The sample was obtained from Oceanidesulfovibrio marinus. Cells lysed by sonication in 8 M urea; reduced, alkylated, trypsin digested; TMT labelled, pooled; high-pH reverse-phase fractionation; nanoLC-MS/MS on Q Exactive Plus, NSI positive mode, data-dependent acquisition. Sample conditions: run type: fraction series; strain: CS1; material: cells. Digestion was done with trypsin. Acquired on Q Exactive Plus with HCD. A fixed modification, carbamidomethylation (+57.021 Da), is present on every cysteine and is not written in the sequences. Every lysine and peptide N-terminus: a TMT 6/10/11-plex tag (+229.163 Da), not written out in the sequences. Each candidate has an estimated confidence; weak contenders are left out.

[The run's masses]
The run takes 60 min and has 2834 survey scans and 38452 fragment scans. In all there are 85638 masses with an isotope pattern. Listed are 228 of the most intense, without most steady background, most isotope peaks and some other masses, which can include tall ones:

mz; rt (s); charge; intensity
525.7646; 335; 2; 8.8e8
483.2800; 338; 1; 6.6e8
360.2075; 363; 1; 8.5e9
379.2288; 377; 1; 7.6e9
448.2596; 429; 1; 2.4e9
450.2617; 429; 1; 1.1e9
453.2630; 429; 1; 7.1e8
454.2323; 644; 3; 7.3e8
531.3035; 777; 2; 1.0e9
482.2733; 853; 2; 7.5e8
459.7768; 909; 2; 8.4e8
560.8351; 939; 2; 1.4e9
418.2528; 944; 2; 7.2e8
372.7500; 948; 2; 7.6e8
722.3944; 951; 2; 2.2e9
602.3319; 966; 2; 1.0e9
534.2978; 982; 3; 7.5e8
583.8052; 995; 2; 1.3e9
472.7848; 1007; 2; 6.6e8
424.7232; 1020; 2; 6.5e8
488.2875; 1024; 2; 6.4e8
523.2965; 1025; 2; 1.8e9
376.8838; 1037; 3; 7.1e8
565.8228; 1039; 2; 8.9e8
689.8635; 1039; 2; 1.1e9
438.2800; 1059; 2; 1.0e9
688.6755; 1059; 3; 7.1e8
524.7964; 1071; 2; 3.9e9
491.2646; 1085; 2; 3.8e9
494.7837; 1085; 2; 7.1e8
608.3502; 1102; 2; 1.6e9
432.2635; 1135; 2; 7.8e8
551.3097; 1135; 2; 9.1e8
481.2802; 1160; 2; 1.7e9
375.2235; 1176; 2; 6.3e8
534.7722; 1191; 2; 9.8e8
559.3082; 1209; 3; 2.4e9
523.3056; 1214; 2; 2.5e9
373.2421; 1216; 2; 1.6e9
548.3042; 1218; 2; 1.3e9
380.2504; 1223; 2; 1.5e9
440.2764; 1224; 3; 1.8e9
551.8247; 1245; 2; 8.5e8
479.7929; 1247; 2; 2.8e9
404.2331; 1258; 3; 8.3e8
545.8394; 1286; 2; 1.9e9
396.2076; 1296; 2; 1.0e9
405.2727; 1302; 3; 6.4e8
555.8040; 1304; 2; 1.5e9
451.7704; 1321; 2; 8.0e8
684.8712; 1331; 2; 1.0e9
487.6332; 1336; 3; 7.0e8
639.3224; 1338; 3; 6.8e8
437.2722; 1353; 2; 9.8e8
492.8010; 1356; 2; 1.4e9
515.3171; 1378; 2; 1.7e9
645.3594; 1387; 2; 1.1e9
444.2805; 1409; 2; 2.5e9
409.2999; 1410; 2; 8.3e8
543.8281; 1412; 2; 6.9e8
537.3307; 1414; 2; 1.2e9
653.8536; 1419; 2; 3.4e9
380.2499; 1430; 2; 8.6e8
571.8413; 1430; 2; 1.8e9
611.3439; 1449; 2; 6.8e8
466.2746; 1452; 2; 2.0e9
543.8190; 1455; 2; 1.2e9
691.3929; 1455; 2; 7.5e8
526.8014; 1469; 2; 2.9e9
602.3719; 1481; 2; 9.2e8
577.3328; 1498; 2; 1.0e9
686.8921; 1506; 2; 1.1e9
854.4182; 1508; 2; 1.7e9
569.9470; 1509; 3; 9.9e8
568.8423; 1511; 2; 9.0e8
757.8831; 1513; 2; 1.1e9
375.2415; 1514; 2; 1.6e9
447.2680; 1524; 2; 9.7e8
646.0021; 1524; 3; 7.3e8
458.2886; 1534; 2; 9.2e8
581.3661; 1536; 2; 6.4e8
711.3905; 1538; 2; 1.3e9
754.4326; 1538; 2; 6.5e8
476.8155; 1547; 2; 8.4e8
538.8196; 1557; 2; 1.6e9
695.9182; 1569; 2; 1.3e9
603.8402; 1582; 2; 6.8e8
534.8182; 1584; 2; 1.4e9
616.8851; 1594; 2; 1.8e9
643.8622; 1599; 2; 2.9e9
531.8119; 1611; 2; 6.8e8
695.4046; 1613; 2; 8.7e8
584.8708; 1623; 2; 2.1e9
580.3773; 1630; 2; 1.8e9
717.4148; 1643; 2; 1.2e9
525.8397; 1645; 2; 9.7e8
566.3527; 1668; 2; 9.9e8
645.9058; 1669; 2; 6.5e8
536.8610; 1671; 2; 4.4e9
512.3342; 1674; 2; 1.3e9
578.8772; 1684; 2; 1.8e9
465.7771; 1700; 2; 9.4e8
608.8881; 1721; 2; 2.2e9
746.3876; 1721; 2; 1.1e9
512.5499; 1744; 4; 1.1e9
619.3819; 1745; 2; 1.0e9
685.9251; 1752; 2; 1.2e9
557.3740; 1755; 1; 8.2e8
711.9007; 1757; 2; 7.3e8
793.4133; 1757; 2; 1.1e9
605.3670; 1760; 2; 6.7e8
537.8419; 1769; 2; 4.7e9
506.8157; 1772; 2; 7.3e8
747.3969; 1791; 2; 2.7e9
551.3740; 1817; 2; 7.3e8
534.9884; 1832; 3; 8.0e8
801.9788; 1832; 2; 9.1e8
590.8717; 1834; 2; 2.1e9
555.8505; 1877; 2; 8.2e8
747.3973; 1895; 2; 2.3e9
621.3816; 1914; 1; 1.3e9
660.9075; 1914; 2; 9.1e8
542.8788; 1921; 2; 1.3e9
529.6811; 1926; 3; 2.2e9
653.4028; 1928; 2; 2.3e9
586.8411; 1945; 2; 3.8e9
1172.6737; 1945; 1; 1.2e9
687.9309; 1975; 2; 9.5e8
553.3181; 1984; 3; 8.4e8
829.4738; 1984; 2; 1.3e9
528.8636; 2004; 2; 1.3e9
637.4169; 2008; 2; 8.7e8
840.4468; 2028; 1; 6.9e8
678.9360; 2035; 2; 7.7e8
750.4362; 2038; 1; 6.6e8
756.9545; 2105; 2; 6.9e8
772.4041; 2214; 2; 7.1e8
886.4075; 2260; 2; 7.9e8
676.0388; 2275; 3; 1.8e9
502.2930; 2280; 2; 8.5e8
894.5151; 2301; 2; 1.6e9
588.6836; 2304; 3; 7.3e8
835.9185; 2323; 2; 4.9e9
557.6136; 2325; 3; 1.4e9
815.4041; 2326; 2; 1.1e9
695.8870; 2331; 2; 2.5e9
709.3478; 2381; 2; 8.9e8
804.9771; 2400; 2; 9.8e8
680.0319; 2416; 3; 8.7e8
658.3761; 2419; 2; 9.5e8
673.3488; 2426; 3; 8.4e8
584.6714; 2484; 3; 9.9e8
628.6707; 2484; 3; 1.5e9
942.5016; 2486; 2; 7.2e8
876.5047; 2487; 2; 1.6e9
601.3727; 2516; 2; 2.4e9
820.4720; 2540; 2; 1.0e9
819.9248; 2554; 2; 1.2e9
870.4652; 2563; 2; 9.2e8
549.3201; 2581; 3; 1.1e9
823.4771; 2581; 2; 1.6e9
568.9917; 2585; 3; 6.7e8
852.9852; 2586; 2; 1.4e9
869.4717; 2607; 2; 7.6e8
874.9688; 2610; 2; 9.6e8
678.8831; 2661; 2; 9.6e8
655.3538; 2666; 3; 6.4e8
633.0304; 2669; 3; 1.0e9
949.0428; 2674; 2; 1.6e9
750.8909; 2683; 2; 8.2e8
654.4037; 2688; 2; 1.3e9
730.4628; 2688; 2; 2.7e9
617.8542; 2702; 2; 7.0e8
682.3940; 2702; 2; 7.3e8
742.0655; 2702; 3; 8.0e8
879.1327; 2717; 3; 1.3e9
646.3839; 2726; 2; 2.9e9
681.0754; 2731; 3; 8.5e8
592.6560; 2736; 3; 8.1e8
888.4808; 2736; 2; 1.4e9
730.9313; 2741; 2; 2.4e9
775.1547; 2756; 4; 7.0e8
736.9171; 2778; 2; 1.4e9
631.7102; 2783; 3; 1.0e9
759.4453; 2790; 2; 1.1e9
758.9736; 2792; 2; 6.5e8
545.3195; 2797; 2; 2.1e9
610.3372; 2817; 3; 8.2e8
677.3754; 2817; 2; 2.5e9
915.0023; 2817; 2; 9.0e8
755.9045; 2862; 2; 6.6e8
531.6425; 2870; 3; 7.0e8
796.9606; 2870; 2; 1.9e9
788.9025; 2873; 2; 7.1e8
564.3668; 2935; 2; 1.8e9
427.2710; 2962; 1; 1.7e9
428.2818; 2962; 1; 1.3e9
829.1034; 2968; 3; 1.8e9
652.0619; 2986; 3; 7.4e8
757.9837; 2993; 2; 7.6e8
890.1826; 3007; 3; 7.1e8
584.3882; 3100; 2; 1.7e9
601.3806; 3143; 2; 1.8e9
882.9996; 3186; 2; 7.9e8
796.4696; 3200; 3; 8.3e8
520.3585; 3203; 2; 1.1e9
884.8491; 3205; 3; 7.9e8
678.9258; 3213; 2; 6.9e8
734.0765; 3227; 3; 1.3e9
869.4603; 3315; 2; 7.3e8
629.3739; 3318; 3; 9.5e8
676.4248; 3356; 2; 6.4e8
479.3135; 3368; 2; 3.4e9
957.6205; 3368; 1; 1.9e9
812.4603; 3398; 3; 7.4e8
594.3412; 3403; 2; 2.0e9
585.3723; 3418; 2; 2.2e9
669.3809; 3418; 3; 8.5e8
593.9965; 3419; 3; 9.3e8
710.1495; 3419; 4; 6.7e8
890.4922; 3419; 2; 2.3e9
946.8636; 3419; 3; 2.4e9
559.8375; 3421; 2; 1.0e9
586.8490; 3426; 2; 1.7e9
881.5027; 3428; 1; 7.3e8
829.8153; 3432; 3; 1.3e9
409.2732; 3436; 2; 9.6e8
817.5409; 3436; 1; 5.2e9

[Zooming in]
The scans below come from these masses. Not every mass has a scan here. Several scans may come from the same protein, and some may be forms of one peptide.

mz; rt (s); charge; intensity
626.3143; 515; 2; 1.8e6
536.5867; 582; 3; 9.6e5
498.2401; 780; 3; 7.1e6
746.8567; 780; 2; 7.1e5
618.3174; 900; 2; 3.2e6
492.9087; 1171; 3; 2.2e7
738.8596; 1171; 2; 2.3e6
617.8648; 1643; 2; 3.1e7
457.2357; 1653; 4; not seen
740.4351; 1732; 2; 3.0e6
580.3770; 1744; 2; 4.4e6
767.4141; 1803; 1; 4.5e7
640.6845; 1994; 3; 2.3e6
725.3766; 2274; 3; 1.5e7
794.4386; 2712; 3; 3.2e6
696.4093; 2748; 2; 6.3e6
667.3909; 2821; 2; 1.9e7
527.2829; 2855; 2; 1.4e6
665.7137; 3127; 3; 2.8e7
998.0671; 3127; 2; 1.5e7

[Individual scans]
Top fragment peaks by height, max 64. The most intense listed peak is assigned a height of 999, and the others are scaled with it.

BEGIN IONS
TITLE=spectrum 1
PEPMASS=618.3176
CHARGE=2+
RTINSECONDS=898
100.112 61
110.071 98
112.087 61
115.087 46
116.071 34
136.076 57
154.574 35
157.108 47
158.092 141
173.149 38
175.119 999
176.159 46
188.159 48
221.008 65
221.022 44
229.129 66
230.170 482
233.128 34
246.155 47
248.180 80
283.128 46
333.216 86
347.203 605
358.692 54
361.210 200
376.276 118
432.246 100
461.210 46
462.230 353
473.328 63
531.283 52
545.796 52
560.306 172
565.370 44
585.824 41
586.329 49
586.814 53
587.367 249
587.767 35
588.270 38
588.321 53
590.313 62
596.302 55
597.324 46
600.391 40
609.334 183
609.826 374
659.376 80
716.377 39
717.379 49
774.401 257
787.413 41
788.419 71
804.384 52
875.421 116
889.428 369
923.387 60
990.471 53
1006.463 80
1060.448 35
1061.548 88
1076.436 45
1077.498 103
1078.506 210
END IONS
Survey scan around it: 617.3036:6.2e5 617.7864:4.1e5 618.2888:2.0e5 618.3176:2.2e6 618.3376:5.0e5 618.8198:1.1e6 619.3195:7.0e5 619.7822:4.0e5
Leading candidate: MAQVDDTAR
Confidence: high, 99%
Source protein: Uncharacterized protein (DQK91_13725, A0A6P1ZGT9)
Fragment ions: 175.119 = y_1, 246.155 = y_2, 347.203 = y_3, 462.230 = y_4, 804.384 = y_7, 875.421 = y_8, 361.210 = b_1, 432.246 = b_2, 560.306 = b_3, 659.376 = b_4, 774.401 = b_5, 889.428 = b_6, 990.471 = b_7, 157.108 = y_1-H2O, 158.092 = y_1-NH3, 229.129 = y_2-NH3, 333.216 = a_1, 112.087 = R-NH3 immonium, 230.170 = cleaved tag

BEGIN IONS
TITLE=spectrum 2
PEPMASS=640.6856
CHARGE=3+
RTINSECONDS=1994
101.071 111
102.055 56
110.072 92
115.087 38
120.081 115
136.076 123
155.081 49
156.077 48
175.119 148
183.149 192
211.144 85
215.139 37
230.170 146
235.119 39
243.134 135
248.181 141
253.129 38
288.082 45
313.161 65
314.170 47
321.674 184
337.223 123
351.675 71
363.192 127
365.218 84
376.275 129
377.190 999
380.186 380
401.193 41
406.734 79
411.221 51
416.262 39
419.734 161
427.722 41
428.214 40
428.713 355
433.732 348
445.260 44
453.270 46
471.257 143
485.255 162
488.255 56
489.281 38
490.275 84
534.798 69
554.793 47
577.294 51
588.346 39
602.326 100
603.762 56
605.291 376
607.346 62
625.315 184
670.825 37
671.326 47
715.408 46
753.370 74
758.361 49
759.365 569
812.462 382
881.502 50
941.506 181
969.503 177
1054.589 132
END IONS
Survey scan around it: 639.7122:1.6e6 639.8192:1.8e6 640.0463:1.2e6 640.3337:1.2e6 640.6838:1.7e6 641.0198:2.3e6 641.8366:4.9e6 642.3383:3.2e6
Leading candidate: EEHQIIEPLGELQR
Confidence: high, 99%
Source protein: Flagellar M-ring protein (fliF, A0A6P1ZE88)
Fragment ions: 175.119 = y_1, 416.262 = y_3, 602.326 = y_5, 715.408 = y_6, 812.462 = y_7, 406.734 = y_7++, 941.506 = y_8, 471.257 = y_8++, 1054.589 = y_9, 488.255 = b_2, 625.315 = b_3, 313.161 = b_3++, 753.370 = b_4, 377.190 = b_4++, 433.732 = b_5++, 490.275 = b_6++, 554.793 = b_7++, 428.214 = internal GELQ, 453.270 = internal IIEP, 101.071 = Q immonium, 102.055 = E immonium, 110.072 = H immonium, 230.170 = cleaved tag

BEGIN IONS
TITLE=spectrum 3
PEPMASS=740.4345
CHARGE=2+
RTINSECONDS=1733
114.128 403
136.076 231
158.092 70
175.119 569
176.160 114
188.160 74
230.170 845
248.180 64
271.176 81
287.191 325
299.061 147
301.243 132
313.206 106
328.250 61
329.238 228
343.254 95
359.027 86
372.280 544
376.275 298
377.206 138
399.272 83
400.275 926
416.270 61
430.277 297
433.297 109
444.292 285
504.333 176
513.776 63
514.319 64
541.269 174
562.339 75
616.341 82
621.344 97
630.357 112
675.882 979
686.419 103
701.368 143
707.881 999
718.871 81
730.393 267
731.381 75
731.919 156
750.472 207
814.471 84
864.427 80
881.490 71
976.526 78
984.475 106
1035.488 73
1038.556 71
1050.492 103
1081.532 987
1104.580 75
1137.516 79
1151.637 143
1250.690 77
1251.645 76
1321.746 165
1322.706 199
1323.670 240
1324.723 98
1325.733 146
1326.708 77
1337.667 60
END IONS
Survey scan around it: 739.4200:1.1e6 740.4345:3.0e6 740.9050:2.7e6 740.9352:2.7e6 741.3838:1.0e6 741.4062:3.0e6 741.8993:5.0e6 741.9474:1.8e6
Leading candidate: VGQTDFVQK
Confidence: fairly high, 90%
Source protein: Flagellar M-ring protein (fliF, A0A6P1ZE88)
Fragment ions: 376.275 = y_1, 504.333 = y_2, 750.472 = y_4, 329.238 = b_1, 514.319 = b_3, 730.393 = b_5, 976.526 = b_7, 1104.580 = b_8, 301.243 = a_1, 731.919 = precursor-NH3++, 230.170 = cleaved tag

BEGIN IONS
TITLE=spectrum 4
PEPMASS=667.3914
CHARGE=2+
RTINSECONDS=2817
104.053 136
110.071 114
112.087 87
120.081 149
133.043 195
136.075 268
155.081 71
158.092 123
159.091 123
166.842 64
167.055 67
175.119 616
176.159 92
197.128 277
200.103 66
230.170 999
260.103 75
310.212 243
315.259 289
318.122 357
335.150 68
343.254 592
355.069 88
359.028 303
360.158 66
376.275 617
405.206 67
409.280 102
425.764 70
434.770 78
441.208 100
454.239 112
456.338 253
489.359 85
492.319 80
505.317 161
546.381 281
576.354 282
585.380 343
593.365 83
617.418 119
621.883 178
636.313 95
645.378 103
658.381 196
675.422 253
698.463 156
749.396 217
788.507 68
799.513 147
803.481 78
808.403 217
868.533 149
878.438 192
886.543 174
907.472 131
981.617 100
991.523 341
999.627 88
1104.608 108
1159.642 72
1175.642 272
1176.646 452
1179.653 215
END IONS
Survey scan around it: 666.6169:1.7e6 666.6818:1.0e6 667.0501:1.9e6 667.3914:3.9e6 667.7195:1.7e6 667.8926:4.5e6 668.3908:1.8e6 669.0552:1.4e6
Leading candidate: LLELTSLCR
Confidence: high, 99%
Source protein: AarF/ABC1/UbiB kinase family protein (DQK91_09495, A0A6P1ZI11)
Fragment ions: 175.119 = y_1, 335.150 = y_2, 636.313 = y_5, 749.396 = y_6, 878.438 = y_7, 991.523 = y_8, 343.254 = b_1, 456.338 = b_2, 585.380 = b_3, 698.463 = b_4, 799.513 = b_5, 886.543 = b_6, 999.627 = b_7, 158.092 = y_1-NH3, 318.122 = y_2-NH3, 868.533 = b_6-H2O, 981.617 = b_7-H2O, 315.259 = a_1, 658.381 = precursor-H2O++, 112.087 = R-NH3 immonium, 133.043 = C(cam) immonium, 230.170 = cleaved tag

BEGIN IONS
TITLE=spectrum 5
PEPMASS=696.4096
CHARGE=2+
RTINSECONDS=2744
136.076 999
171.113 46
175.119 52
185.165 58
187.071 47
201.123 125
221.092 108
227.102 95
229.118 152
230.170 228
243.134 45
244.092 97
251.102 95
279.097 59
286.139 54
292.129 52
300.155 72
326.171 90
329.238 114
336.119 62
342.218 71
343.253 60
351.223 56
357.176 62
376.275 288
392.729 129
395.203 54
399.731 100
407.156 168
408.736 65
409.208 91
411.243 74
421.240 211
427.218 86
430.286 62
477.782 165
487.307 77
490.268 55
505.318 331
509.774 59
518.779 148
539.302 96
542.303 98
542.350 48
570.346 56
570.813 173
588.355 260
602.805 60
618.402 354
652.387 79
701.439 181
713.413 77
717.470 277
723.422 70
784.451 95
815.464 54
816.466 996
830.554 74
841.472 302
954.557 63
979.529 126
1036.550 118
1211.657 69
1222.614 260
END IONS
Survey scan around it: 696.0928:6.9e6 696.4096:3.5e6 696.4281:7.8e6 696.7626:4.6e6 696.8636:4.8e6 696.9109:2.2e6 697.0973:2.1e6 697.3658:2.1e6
Leading candidate: LAVIELEGYR
Confidence: low, 55%
Source protein: Outer membrane lipoprotein carrier protein LolA (E8L03_03780, A0ABX6NE70), if the peptide is right
Fragment ions: 175.119 = y_1, 395.203 = y_3, 343.253 = b_1, 136.076 = Y immonium, 230.170 = cleaved tag

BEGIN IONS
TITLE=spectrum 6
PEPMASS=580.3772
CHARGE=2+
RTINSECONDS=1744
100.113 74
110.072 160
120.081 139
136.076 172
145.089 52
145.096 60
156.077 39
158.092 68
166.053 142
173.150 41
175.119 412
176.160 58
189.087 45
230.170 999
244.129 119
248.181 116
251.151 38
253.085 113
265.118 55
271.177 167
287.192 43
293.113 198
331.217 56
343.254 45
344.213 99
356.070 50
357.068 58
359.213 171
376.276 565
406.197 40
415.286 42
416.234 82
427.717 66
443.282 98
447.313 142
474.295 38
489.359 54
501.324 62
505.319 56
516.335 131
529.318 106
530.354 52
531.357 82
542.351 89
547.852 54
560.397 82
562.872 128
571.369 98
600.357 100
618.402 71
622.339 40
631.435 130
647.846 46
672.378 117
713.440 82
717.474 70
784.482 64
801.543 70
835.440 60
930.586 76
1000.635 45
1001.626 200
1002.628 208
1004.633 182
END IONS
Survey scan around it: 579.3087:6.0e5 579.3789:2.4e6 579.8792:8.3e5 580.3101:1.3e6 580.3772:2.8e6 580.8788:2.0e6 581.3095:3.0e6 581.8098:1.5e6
Leading candidate: EGIAIAK
Confidence: high, 99%
Source protein: Recombinase family protein (E8L03_03380, A0ABX6NBQ8)
Fragment ions: 376.276 = y_1, 447.313 = y_2, 560.397 = y_3, 631.435 = y_4, 801.543 = y_6, 359.213 = b_1, 416.234 = b_2, 529.318 = b_3, 600.357 = b_4, 713.440 = b_5, 784.482 = b_6, 331.217 = a_1, 501.324 = a_3, 571.369 = precursor-H2O++, 230.170 = cleaved tag

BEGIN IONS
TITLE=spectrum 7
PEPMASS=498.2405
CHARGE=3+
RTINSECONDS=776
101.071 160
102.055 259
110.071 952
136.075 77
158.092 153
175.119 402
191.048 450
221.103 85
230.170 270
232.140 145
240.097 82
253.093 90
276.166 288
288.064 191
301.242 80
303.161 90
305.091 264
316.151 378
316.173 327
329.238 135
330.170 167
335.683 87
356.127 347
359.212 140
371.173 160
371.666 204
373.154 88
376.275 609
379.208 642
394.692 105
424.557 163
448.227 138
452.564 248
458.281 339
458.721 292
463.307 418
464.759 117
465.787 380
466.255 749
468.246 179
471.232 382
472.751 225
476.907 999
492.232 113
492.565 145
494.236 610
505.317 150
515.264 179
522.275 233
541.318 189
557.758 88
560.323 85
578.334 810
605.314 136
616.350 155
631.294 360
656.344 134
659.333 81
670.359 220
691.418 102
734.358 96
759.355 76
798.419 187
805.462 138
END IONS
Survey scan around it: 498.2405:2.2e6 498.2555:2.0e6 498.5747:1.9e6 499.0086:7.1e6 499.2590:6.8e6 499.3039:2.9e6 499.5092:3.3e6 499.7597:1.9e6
Leading candidate: VEM[Oxidation]EQHDFGR
Confidence: high, 99%
Source protein: AarF/ABC1/UbiB kinase family protein (DQK91_09495, A0A6P1ZI11)
Fragment ions: 175.119 = y_1, 232.140 = y_2, 379.208 = y_3, 494.236 = y_4, 631.294 = y_5, 316.151 = y_5++, 759.355 = y_6, 329.238 = b_1, 458.281 = b_2, 605.314 = b_3, 734.358 = b_4, 557.758 = b_7++, 158.092 = y_1-NH3, 371.173 = y_6-H2O++, 371.666 = y_6-NH3++, 541.318 = b_3-CH4SO, 670.359 = b_4-CH4SO, 798.419 = b_5-CH4SO, 301.242 = a_1, 476.907 = precursor-CH4SO+++, 492.232 = precursor-H2O+++, 492.565 = precursor-NH3+++, 101.071 = Q immonium, 102.055 = E immonium, 110.071 = H immonium, 230.170 = cleaved tag

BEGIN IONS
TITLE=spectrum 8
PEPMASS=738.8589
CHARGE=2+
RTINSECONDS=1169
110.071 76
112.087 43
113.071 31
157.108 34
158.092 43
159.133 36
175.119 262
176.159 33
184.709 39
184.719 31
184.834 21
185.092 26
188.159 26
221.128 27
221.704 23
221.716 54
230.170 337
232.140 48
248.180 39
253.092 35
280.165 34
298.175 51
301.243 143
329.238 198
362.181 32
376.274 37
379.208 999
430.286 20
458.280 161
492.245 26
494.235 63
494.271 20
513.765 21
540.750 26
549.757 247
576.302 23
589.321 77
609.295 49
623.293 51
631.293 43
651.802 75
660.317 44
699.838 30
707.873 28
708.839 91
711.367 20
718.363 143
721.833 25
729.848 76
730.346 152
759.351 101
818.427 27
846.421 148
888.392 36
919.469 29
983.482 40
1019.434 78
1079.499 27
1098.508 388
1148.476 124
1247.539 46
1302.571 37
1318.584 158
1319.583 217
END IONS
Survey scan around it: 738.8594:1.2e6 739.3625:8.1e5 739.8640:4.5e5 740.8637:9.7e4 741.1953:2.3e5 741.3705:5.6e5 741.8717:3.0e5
Compared with scan 7, the neutral mass is about 16.00 Da lighter. The peaks in common include scan 7's b_1, b_2, y_1, y_2, y_3, y_4, y_5 and y_6. Shifted by that mass, divided by the ion's charge: that scan's b_3 to 589.321, b_4 to 718.363, b_7++ to 549.757.
Leading candidate: VEMEQHDFGR
Confidence: high, 99%
Source protein: AarF/ABC1/UbiB kinase family protein (DQK91_09495, A0A6P1ZI11)
Fragment ions: 175.119 = y_1, 232.140 = y_2, 379.208 = y_3, 494.235 = y_4, 631.293 = y_5, 759.351 = y_6, 888.392 = y_7, 1019.434 = y_8, 1148.476 = y_9, 329.238 = b_1, 458.280 = b_2, 589.321 = b_3, 718.363 = b_4, 846.421 = b_5, 983.482 = b_6, 492.245 = b_6++, 1098.508 = b_7, 549.757 = b_7++, 623.293 = b_8++, 651.802 = b_9++, 157.108 = y_1-H2O, 158.092 = y_1-NH3, 362.181 = y_3-NH3, 540.750 = b_7-H2O++, 301.243 = a_1, 430.286 = a_2, 818.427 = a_5, 729.848 = precursor-H2O++, 730.346 = precursor-NH3++, 253.092 = internal HD, 110.071 = H immonium, 112.087 = R-NH3 immonium, 230.170 = cleaved tag

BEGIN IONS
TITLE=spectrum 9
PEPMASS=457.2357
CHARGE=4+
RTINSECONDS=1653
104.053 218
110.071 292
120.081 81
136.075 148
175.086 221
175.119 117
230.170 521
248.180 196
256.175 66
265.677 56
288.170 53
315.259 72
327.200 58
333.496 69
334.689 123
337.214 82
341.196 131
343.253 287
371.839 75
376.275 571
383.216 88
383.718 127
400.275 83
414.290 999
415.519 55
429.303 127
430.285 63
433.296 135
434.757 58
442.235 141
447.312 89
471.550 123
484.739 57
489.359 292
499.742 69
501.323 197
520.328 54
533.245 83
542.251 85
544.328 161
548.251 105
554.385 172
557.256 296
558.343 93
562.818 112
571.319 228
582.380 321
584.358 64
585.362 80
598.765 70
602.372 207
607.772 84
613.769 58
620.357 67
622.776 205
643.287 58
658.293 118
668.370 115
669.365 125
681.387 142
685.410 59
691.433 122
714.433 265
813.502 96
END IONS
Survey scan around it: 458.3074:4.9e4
Leading candidate: no peptide assigned

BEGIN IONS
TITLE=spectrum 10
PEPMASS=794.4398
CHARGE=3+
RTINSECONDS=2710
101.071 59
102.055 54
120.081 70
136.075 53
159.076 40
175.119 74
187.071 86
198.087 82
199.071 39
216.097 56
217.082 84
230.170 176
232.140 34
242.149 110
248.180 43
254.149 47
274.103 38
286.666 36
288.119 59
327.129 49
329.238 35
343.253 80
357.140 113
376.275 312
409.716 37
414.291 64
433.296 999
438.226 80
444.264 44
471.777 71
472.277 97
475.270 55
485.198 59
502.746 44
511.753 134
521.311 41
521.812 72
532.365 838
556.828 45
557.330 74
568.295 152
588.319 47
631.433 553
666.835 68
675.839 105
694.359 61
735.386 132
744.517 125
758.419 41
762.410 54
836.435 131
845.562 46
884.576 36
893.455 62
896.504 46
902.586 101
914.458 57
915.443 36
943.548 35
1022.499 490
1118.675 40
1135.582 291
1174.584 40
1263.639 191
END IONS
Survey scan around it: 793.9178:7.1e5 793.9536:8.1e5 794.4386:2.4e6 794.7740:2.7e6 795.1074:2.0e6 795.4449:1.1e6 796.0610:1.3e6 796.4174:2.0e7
Leading candidate: VDGSFTGEIQSEGTLVVGK
Confidence: high, 99%
Source protein: Polymer-forming cytoskeletal protein (DQK91_04625, A0A6P1ZJQ1)
Fragment ions: 376.275 = y_1, 433.296 = y_2, 532.365 = y_3, 631.433 = y_4, 744.517 = y_5, 845.562 = y_6, 902.586 = y_7, 329.238 = b_1, 444.264 = b_2, 588.319 = b_4, 735.386 = b_5, 836.435 = b_6, 893.455 = b_7, 1022.499 = b_8, 1135.582 = b_9, 1263.639 = b_10, 884.576 = y_7-H2O, 159.076 = internal TG, 187.071 = internal GE, 198.087 = internal QS-H2O, 199.071 = internal SE-H2O, 216.097 = internal QS, 217.082 = internal SE, 242.149 = internal IQ, 274.103 = internal SEG, 288.119 = internal TGE, 101.071 = Q immonium, 102.055 = E immonium, 120.081 = F immonium, 230.170 = cleaved tag

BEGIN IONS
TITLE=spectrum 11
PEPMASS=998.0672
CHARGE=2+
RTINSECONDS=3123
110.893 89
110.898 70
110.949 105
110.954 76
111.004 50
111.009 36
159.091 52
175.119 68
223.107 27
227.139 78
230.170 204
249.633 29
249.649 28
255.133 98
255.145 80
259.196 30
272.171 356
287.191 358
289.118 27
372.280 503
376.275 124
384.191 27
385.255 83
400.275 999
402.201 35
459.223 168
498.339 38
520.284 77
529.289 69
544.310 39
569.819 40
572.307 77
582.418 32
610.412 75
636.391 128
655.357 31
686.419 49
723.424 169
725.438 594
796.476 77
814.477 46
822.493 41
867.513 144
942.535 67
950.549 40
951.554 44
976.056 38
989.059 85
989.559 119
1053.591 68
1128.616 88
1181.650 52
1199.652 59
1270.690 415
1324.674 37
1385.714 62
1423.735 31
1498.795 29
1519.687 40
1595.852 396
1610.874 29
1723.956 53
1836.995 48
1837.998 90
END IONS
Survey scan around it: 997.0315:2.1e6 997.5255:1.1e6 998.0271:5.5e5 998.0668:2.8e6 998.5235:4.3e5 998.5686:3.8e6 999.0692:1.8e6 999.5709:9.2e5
Leading candidate: GLPLDAAWQQSTLIPR
Confidence: high, 99%
Source protein: Uncharacterized protein (DQK91_13725, A0A6P1ZGT9)
Fragment ions: 175.119 = y_1, 272.171 = y_2, 385.255 = y_3, 498.339 = y_4, 686.419 = y_6, 814.477 = y_7, 942.535 = y_8, 1128.616 = y_9, 1199.652 = y_10, 1270.690 = y_11, 1385.714 = y_12, 1498.795 = y_13, 1595.852 = y_14, 287.191 = b_1, 400.275 = b_2, 610.412 = b_4, 725.438 = b_5, 796.476 = b_6, 867.513 = b_7, 1053.591 = b_8, 1181.650 = b_9, 1610.874 = b_13, 1723.956 = b_14, 255.145 = y_2-NH3, 259.196 = a_1, 372.280 = a_2, 582.418 = a_4, 989.059 = precursor-H2O++, 989.559 = precursor-NH3++, 159.091 = W immonium, 230.170 = cleaved tag

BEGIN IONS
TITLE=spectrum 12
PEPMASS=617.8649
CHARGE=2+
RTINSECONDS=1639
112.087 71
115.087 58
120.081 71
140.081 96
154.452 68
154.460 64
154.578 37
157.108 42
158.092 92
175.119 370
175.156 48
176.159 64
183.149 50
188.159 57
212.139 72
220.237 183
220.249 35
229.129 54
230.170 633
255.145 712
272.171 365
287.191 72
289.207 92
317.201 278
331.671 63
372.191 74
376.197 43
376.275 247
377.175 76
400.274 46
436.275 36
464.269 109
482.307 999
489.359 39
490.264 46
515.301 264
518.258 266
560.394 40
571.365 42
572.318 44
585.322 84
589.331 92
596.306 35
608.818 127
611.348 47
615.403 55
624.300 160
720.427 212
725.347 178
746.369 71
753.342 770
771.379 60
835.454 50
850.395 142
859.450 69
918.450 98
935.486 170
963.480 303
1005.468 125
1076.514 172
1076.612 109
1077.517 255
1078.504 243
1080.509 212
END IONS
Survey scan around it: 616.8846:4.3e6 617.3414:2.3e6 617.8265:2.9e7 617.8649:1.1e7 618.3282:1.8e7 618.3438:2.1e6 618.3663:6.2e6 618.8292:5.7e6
Leading candidate: GLDCAIK
Confidence: fairly high, 90%
Source protein: AarF/ABC1/UbiB kinase family protein (DQK91_09495, A0A6P1ZI11)
Fragment ions: 376.275 = y_1, 489.359 = y_2, 560.394 = y_3, 720.427 = y_4, 835.454 = y_5, 287.191 = b_1, 400.274 = b_2, 515.301 = b_3, 746.369 = b_5, 859.450 = b_6, 230.170 = cleaved tag
Further peaks fit a co-eluting peptide: SFCEPIPR/2 at m/z 617.83, with 175.119 = y_1, 272.171 = y_2, 464.269 = b_2, 482.307 = y_4, 611.348 = y_5, 624.300 = b_3, 753.342 = b_4, 771.379 = y_6, 850.395 = b_5, 918.450 = y_7, 963.480 = b_6

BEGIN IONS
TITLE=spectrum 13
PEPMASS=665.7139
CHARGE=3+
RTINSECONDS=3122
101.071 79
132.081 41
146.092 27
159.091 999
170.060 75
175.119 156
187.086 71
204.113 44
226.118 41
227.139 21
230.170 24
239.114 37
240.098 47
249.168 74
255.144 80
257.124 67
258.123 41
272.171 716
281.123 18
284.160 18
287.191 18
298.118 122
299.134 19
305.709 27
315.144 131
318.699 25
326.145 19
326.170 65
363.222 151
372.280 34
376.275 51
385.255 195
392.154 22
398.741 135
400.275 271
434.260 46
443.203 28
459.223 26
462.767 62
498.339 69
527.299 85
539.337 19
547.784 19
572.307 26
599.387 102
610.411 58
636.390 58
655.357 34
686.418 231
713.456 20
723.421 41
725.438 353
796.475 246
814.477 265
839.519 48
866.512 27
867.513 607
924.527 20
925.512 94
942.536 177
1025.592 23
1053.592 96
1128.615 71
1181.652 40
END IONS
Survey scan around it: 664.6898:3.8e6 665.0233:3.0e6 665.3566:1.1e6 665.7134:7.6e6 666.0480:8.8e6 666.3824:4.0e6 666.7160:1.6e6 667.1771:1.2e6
The same neutral mass as scan 11, at another charge and at about the same time. Shared peaks include that scan's y_1, y_2, y_3, y_4, y_6, y_7, y_8 and y_9.
Leading candidate: GLPLDAAWQQSTLIPR
Confidence: high, 99%
Source protein: Uncharacterized protein (DQK91_13725, A0A6P1ZGT9)
Fragment ions: 175.119 = y_1, 272.171 = y_2, 385.255 = y_3, 498.339 = y_4, 599.387 = y_5, 686.418 = y_6, 814.477 = y_7, 942.536 = y_8, 1128.615 = y_9, 287.191 = b_1, 400.275 = b_2, 610.411 = b_4, 725.438 = b_5, 796.475 = b_6, 867.513 = b_7, 1053.592 = b_8, 1181.652 = b_9, 255.144 = y_2-NH3, 398.741 = y_7-H2O++, 924.527 = y_8-H2O, 925.512 = y_8-NH3, 462.767 = y_8-H2O++, 372.280 = a_2, 839.519 = a_7, 1025.592 = a_8, 257.124 = internal QQ, 258.123 = internal AW, 315.144 = internal WQ, 326.170 = internal PLD, 443.203 = internal WQQ, 101.071 = Q immonium, 159.091 = W immonium, 230.170 = cleaved tag

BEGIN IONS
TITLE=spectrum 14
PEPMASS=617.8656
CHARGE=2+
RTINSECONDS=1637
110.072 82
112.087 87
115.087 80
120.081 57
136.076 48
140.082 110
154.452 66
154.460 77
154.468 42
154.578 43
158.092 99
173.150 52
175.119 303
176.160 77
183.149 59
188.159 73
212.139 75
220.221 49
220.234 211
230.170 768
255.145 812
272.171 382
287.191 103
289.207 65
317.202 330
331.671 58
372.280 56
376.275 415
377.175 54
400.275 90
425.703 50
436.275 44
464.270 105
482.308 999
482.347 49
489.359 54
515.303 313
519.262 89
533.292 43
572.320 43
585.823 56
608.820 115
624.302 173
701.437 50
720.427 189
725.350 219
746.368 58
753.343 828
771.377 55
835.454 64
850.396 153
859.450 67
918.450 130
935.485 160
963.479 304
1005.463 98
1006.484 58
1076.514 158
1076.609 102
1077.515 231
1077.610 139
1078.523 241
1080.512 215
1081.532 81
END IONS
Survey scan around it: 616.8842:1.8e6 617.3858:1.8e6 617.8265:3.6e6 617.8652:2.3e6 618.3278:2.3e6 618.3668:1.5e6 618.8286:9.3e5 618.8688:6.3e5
The same precursor as scan 12 and at about the same time. Recurring here: scan 12's b_2, b_3, b_5, b_6, y_1, y_2, y_4 and y_5.
Leading candidate: GLDCAIK
Confidence: fairly high, 90%
Source protein: AarF/ABC1/UbiB kinase family protein (DQK91_09495, A0A6P1ZI11)
Fragment ions: 376.275 = y_1, 489.359 = y_2, 720.427 = y_4, 835.454 = y_5, 287.191 = b_1, 400.275 = b_2, 515.303 = b_3, 746.368 = b_5, 859.450 = b_6, 372.280 = a_2, 230.170 = cleaved tag
Further peaks fit a co-eluting peptide: SFCEPIPR/2 at m/z 617.83, with 175.119 = y_1, 272.171 = y_2, 464.270 = b_2, 482.308 = y_4, 624.302 = b_3, 753.343 = b_4, 771.377 = y_6, 850.396 = b_5, 918.450 = y_7, 963.479 = b_6

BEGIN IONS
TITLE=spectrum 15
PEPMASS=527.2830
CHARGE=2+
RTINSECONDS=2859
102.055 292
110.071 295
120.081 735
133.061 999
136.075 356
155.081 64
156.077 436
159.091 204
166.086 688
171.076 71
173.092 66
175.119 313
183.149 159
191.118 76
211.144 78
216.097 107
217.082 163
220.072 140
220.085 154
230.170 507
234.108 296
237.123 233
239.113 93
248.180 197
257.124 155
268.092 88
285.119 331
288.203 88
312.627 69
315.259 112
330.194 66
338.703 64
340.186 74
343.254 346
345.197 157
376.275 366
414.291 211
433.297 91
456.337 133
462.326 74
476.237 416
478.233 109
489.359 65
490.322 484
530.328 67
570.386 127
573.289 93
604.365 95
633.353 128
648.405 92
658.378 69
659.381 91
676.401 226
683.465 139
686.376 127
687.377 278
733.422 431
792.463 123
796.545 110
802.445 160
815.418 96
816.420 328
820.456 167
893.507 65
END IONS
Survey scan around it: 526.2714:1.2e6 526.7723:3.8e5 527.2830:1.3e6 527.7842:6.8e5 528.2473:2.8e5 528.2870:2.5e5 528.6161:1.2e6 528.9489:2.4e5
Leading candidate: LFWGSTN
Confidence: high, 99%
Source protein: Flagellar M-ring protein (fliF, A0A6P1ZE88)
Fragment ions: 133.061 = y_1, 234.108 = y_2, 343.254 = b_1, 490.322 = b_2, 676.401 = b_3, 733.422 = b_4, 820.456 = b_5, 216.097 = y_2-H2O, 217.082 = y_2-NH3, 802.445 = b_5-H2O, 315.259 = a_1, 462.326 = a_2, 648.405 = a_3, 792.463 = a_5, 120.081 = F immonium, 159.091 = W immonium, 230.170 = cleaved tag

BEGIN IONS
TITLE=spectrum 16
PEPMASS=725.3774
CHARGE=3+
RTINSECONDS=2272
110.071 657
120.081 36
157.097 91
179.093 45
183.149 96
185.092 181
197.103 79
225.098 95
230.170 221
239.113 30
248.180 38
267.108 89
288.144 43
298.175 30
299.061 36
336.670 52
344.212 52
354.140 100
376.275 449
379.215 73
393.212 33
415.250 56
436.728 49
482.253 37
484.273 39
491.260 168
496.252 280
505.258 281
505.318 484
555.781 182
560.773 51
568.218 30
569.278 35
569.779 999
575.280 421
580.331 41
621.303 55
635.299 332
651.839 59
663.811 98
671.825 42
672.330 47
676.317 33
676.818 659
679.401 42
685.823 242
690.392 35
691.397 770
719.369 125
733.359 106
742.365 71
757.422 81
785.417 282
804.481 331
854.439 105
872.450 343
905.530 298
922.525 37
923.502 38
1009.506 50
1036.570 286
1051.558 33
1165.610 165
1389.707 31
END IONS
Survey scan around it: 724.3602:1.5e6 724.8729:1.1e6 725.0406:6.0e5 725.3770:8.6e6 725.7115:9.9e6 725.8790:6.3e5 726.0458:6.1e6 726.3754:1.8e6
Leading candidate: NACPISHEMTLWEK
Confidence: high, 99%
Source protein: AarF/ABC1/UbiB kinase family protein (DQK91_09495, A0A6P1ZI11)
Fragment ions: 376.275 = y_1, 505.318 = y_2, 691.397 = y_3, 804.481 = y_4, 905.530 = y_5, 1036.570 = y_6, 1165.610 = y_7, 651.839 = y_8++, 1389.707 = y_9, 344.212 = b_1, 415.250 = b_2, 575.280 = b_3, 672.330 = b_4, 785.417 = b_5, 872.450 = b_6, 1009.506 = b_7, 505.258 = b_7++, 569.779 = b_8++, 635.299 = b_9++, 685.823 = b_10++, 742.365 = b_11++, 854.439 = b_6-H2O, 496.252 = b_7-H2O++, 560.773 = b_8-H2O++, 676.818 = b_10-H2O++, 733.359 = b_11-H2O++, 757.422 = a_5, 719.369 = precursor-H2O+++, 197.103 = internal SH-CO, 225.098 = internal SH, 239.113 = internal HE-CO, 267.108 = internal HE, 298.175 = internal PIS, 354.140 = internal SHE, 110.071 = H immonium, 230.170 = cleaved tag

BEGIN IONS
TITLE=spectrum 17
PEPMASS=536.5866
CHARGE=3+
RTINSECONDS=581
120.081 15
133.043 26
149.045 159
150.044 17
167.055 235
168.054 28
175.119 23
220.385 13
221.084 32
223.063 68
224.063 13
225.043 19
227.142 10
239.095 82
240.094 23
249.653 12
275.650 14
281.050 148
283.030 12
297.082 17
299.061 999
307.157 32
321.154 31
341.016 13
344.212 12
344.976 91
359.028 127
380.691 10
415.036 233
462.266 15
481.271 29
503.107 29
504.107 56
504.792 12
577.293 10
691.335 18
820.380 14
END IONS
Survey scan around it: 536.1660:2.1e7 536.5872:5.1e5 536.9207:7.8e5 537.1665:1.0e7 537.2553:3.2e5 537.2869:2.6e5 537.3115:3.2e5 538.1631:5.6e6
Leading candidate: NHCFENDSTVR
Confidence: fairly high, 90%
Source protein: AarF/ABC1/UbiB kinase family protein (DQK91_09495, A0A6P1ZI11)
Fragment ions: 175.119 = y_1, 462.266 = y_4, 577.293 = y_5, 691.335 = y_6, 820.380 = y_7, 344.212 = b_1, 481.271 = b_2, 321.154 = b_3++, 120.081 = F immonium, 133.043 = C(cam) immonium

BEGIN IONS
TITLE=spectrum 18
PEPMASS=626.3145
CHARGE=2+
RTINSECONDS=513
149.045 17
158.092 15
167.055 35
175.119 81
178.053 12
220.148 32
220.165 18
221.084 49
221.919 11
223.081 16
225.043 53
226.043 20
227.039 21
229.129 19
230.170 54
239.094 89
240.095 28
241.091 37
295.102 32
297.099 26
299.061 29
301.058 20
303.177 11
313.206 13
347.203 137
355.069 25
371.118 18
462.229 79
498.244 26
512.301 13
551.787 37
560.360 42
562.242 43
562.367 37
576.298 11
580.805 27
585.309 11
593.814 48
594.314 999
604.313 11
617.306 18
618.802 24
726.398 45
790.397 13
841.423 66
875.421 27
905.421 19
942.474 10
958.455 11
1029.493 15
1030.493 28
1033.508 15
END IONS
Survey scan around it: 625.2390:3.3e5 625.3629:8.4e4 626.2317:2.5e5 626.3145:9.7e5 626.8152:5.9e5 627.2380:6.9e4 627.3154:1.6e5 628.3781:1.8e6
Compared with scan 1, the neutral mass is about 15.99 Da heavier. The peaks in common include that scan's y_1, y_3, y_4 and y_8. Moved by the same mass: that scan's b_3 to 576.298, b_5 to 790.397, b_6 to 905.421.
Leading candidate: M[Oxidation]AQVDDTAR
Confidence: high, 99%
Source protein: Uncharacterized protein (DQK91_13725, A0A6P1ZGT9)
Fragment ions: 175.119 = y_1, 347.203 = y_3, 462.229 = y_4, 875.421 = y_8, 576.298 = b_3, 790.397 = b_5, 905.421 = b_6, 158.092 = y_1-NH3, 229.129 = y_2-NH3, 512.301 = b_3-CH4SO, 726.398 = b_5-CH4SO, 841.423 = b_6-CH4SO, 942.474 = b_7-CH4SO, 594.314 = precursor-CH4SO++, 617.306 = precursor-H2O++, 230.170 = cleaved tag

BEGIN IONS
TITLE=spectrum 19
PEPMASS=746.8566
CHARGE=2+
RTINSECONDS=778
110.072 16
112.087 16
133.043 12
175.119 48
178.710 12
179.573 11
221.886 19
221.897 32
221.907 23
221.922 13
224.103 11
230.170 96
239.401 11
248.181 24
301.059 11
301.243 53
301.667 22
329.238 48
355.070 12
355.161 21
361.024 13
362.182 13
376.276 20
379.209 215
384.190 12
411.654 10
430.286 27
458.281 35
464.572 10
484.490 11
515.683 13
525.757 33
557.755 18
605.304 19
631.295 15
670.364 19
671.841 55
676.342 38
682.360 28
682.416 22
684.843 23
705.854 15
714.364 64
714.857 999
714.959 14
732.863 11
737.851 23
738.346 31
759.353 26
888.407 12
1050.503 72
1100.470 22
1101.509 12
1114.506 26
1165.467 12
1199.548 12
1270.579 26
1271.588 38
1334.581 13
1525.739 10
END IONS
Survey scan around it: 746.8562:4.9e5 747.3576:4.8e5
The same neutral mass as scan 7, at another charge and at about the same time. The peaks in common include scan 7's b_1, b_2, b_7++, y_1, y_3, y_5 and y_6.
Leading candidate: VEM[Oxidation]EQHDFGR
Confidence: high, 99%
Source protein: AarF/ABC1/UbiB kinase family protein (DQK91_09495, A0A6P1ZI11)
Fragment ions: 175.119 = y_1, 379.209 = y_3, 631.295 = y_5, 759.353 = y_6, 329.238 = b_1, 458.281 = b_2, 1114.506 = b_7, 557.755 = b_7++, 362.182 = y_3-NH3, 1100.470 = y_9-CH4SO, 670.364 = b_4-CH4SO, 1050.503 = b_7-CH4SO, 301.243 = a_1, 430.286 = a_2, 714.857 = precursor-CH4SO++, 737.851 = precursor-H2O++, 738.346 = precursor-NH3++, 110.072 = H immonium, 112.087 = R-NH3 immonium, 230.170 = cleaved tag

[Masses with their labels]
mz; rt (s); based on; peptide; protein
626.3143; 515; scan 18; M[Oxidation]AQVDDTAR; Uncharacterized protein (A0A6P1ZGT9)
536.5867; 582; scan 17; NHCFENDSTVR; AarF/ABC1/UbiB kinase family protein (A0A6P1ZI11)
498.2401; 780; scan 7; VEM[Oxidation]EQHDFGR; AarF/ABC1/UbiB kinase family protein (A0A6P1ZI11)
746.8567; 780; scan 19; VEM[Oxidation]EQHDFGR; AarF/ABC1/UbiB kinase family protein (A0A6P1ZI11)
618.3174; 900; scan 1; MAQVDDTAR; Uncharacterized protein (A0A6P1ZGT9)
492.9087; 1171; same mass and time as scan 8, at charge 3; VEMEQHDFGR; AarF/ABC1/UbiB kinase family protein (A0A6P1ZI11)
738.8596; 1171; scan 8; VEMEQHDFGR; AarF/ABC1/UbiB kinase family protein (A0A6P1ZI11)
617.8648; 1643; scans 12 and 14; GLDCAIK; AarF/ABC1/UbiB kinase family protein (A0A6P1ZI11)
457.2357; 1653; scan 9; unknown; -
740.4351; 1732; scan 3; VGQTDFVQK; fliF
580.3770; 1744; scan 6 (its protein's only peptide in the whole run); EGIAIAK; Recombinase family protein (A0ABX6NBQ8) (rests on one peptide)
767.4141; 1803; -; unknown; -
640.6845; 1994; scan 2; EEHQIIEPLGELQR; fliF
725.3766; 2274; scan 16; NACPISHEMTLWEK; AarF/ABC1/UbiB kinase family protein (A0A6P1ZI11)
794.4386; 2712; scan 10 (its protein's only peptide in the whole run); VDGSFTGEIQSEGTLVVGK; Polymer-forming cytoskeletal protein (A0A6P1ZJQ1) (rests on one peptide)
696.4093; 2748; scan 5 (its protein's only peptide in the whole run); LAVIELEGYR (uncertain); Outer membrane lipoprotein carrier protein LolA (A0ABX6NE70), if the peptide is right (rests on one peptide)
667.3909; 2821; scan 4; LLELTSLCR; AarF/ABC1/UbiB kinase family protein (A0A6P1ZI11)
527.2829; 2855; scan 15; LFWGSTN; fliF
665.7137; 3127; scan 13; GLPLDAAWQQSTLIPR; Uncharacterized protein (A0A6P1ZGT9)
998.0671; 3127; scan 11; GLPLDAAWQQSTLIPR; Uncharacterized protein (A0A6P1ZGT9)

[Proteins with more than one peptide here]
- Scans 1, 11, 13 and 18: 2 peptides of Uncharacterized protein (DQK91_13725, A0A6P1ZGT9). These scans cover residues 62-70 and 154-169 of its 265 residues.
- Scans 2, 3 and 15: 3 peptides of Flagellar M-ring protein (fliF, A0A6P1ZE88). These scans cover residues 14-20, 120-128 and 343-356 of its 538 residues.
- Scans 4, 7, 8, 12, 14, 16, 17 and 19: 5 peptides of AarF/ABC1/UbiB kinase family protein (DQK91_09495, A0A6P1ZI11). These scans cover residues 51-64, 224-234, 275-281, 385-393 and 483-492 of its 559 residues.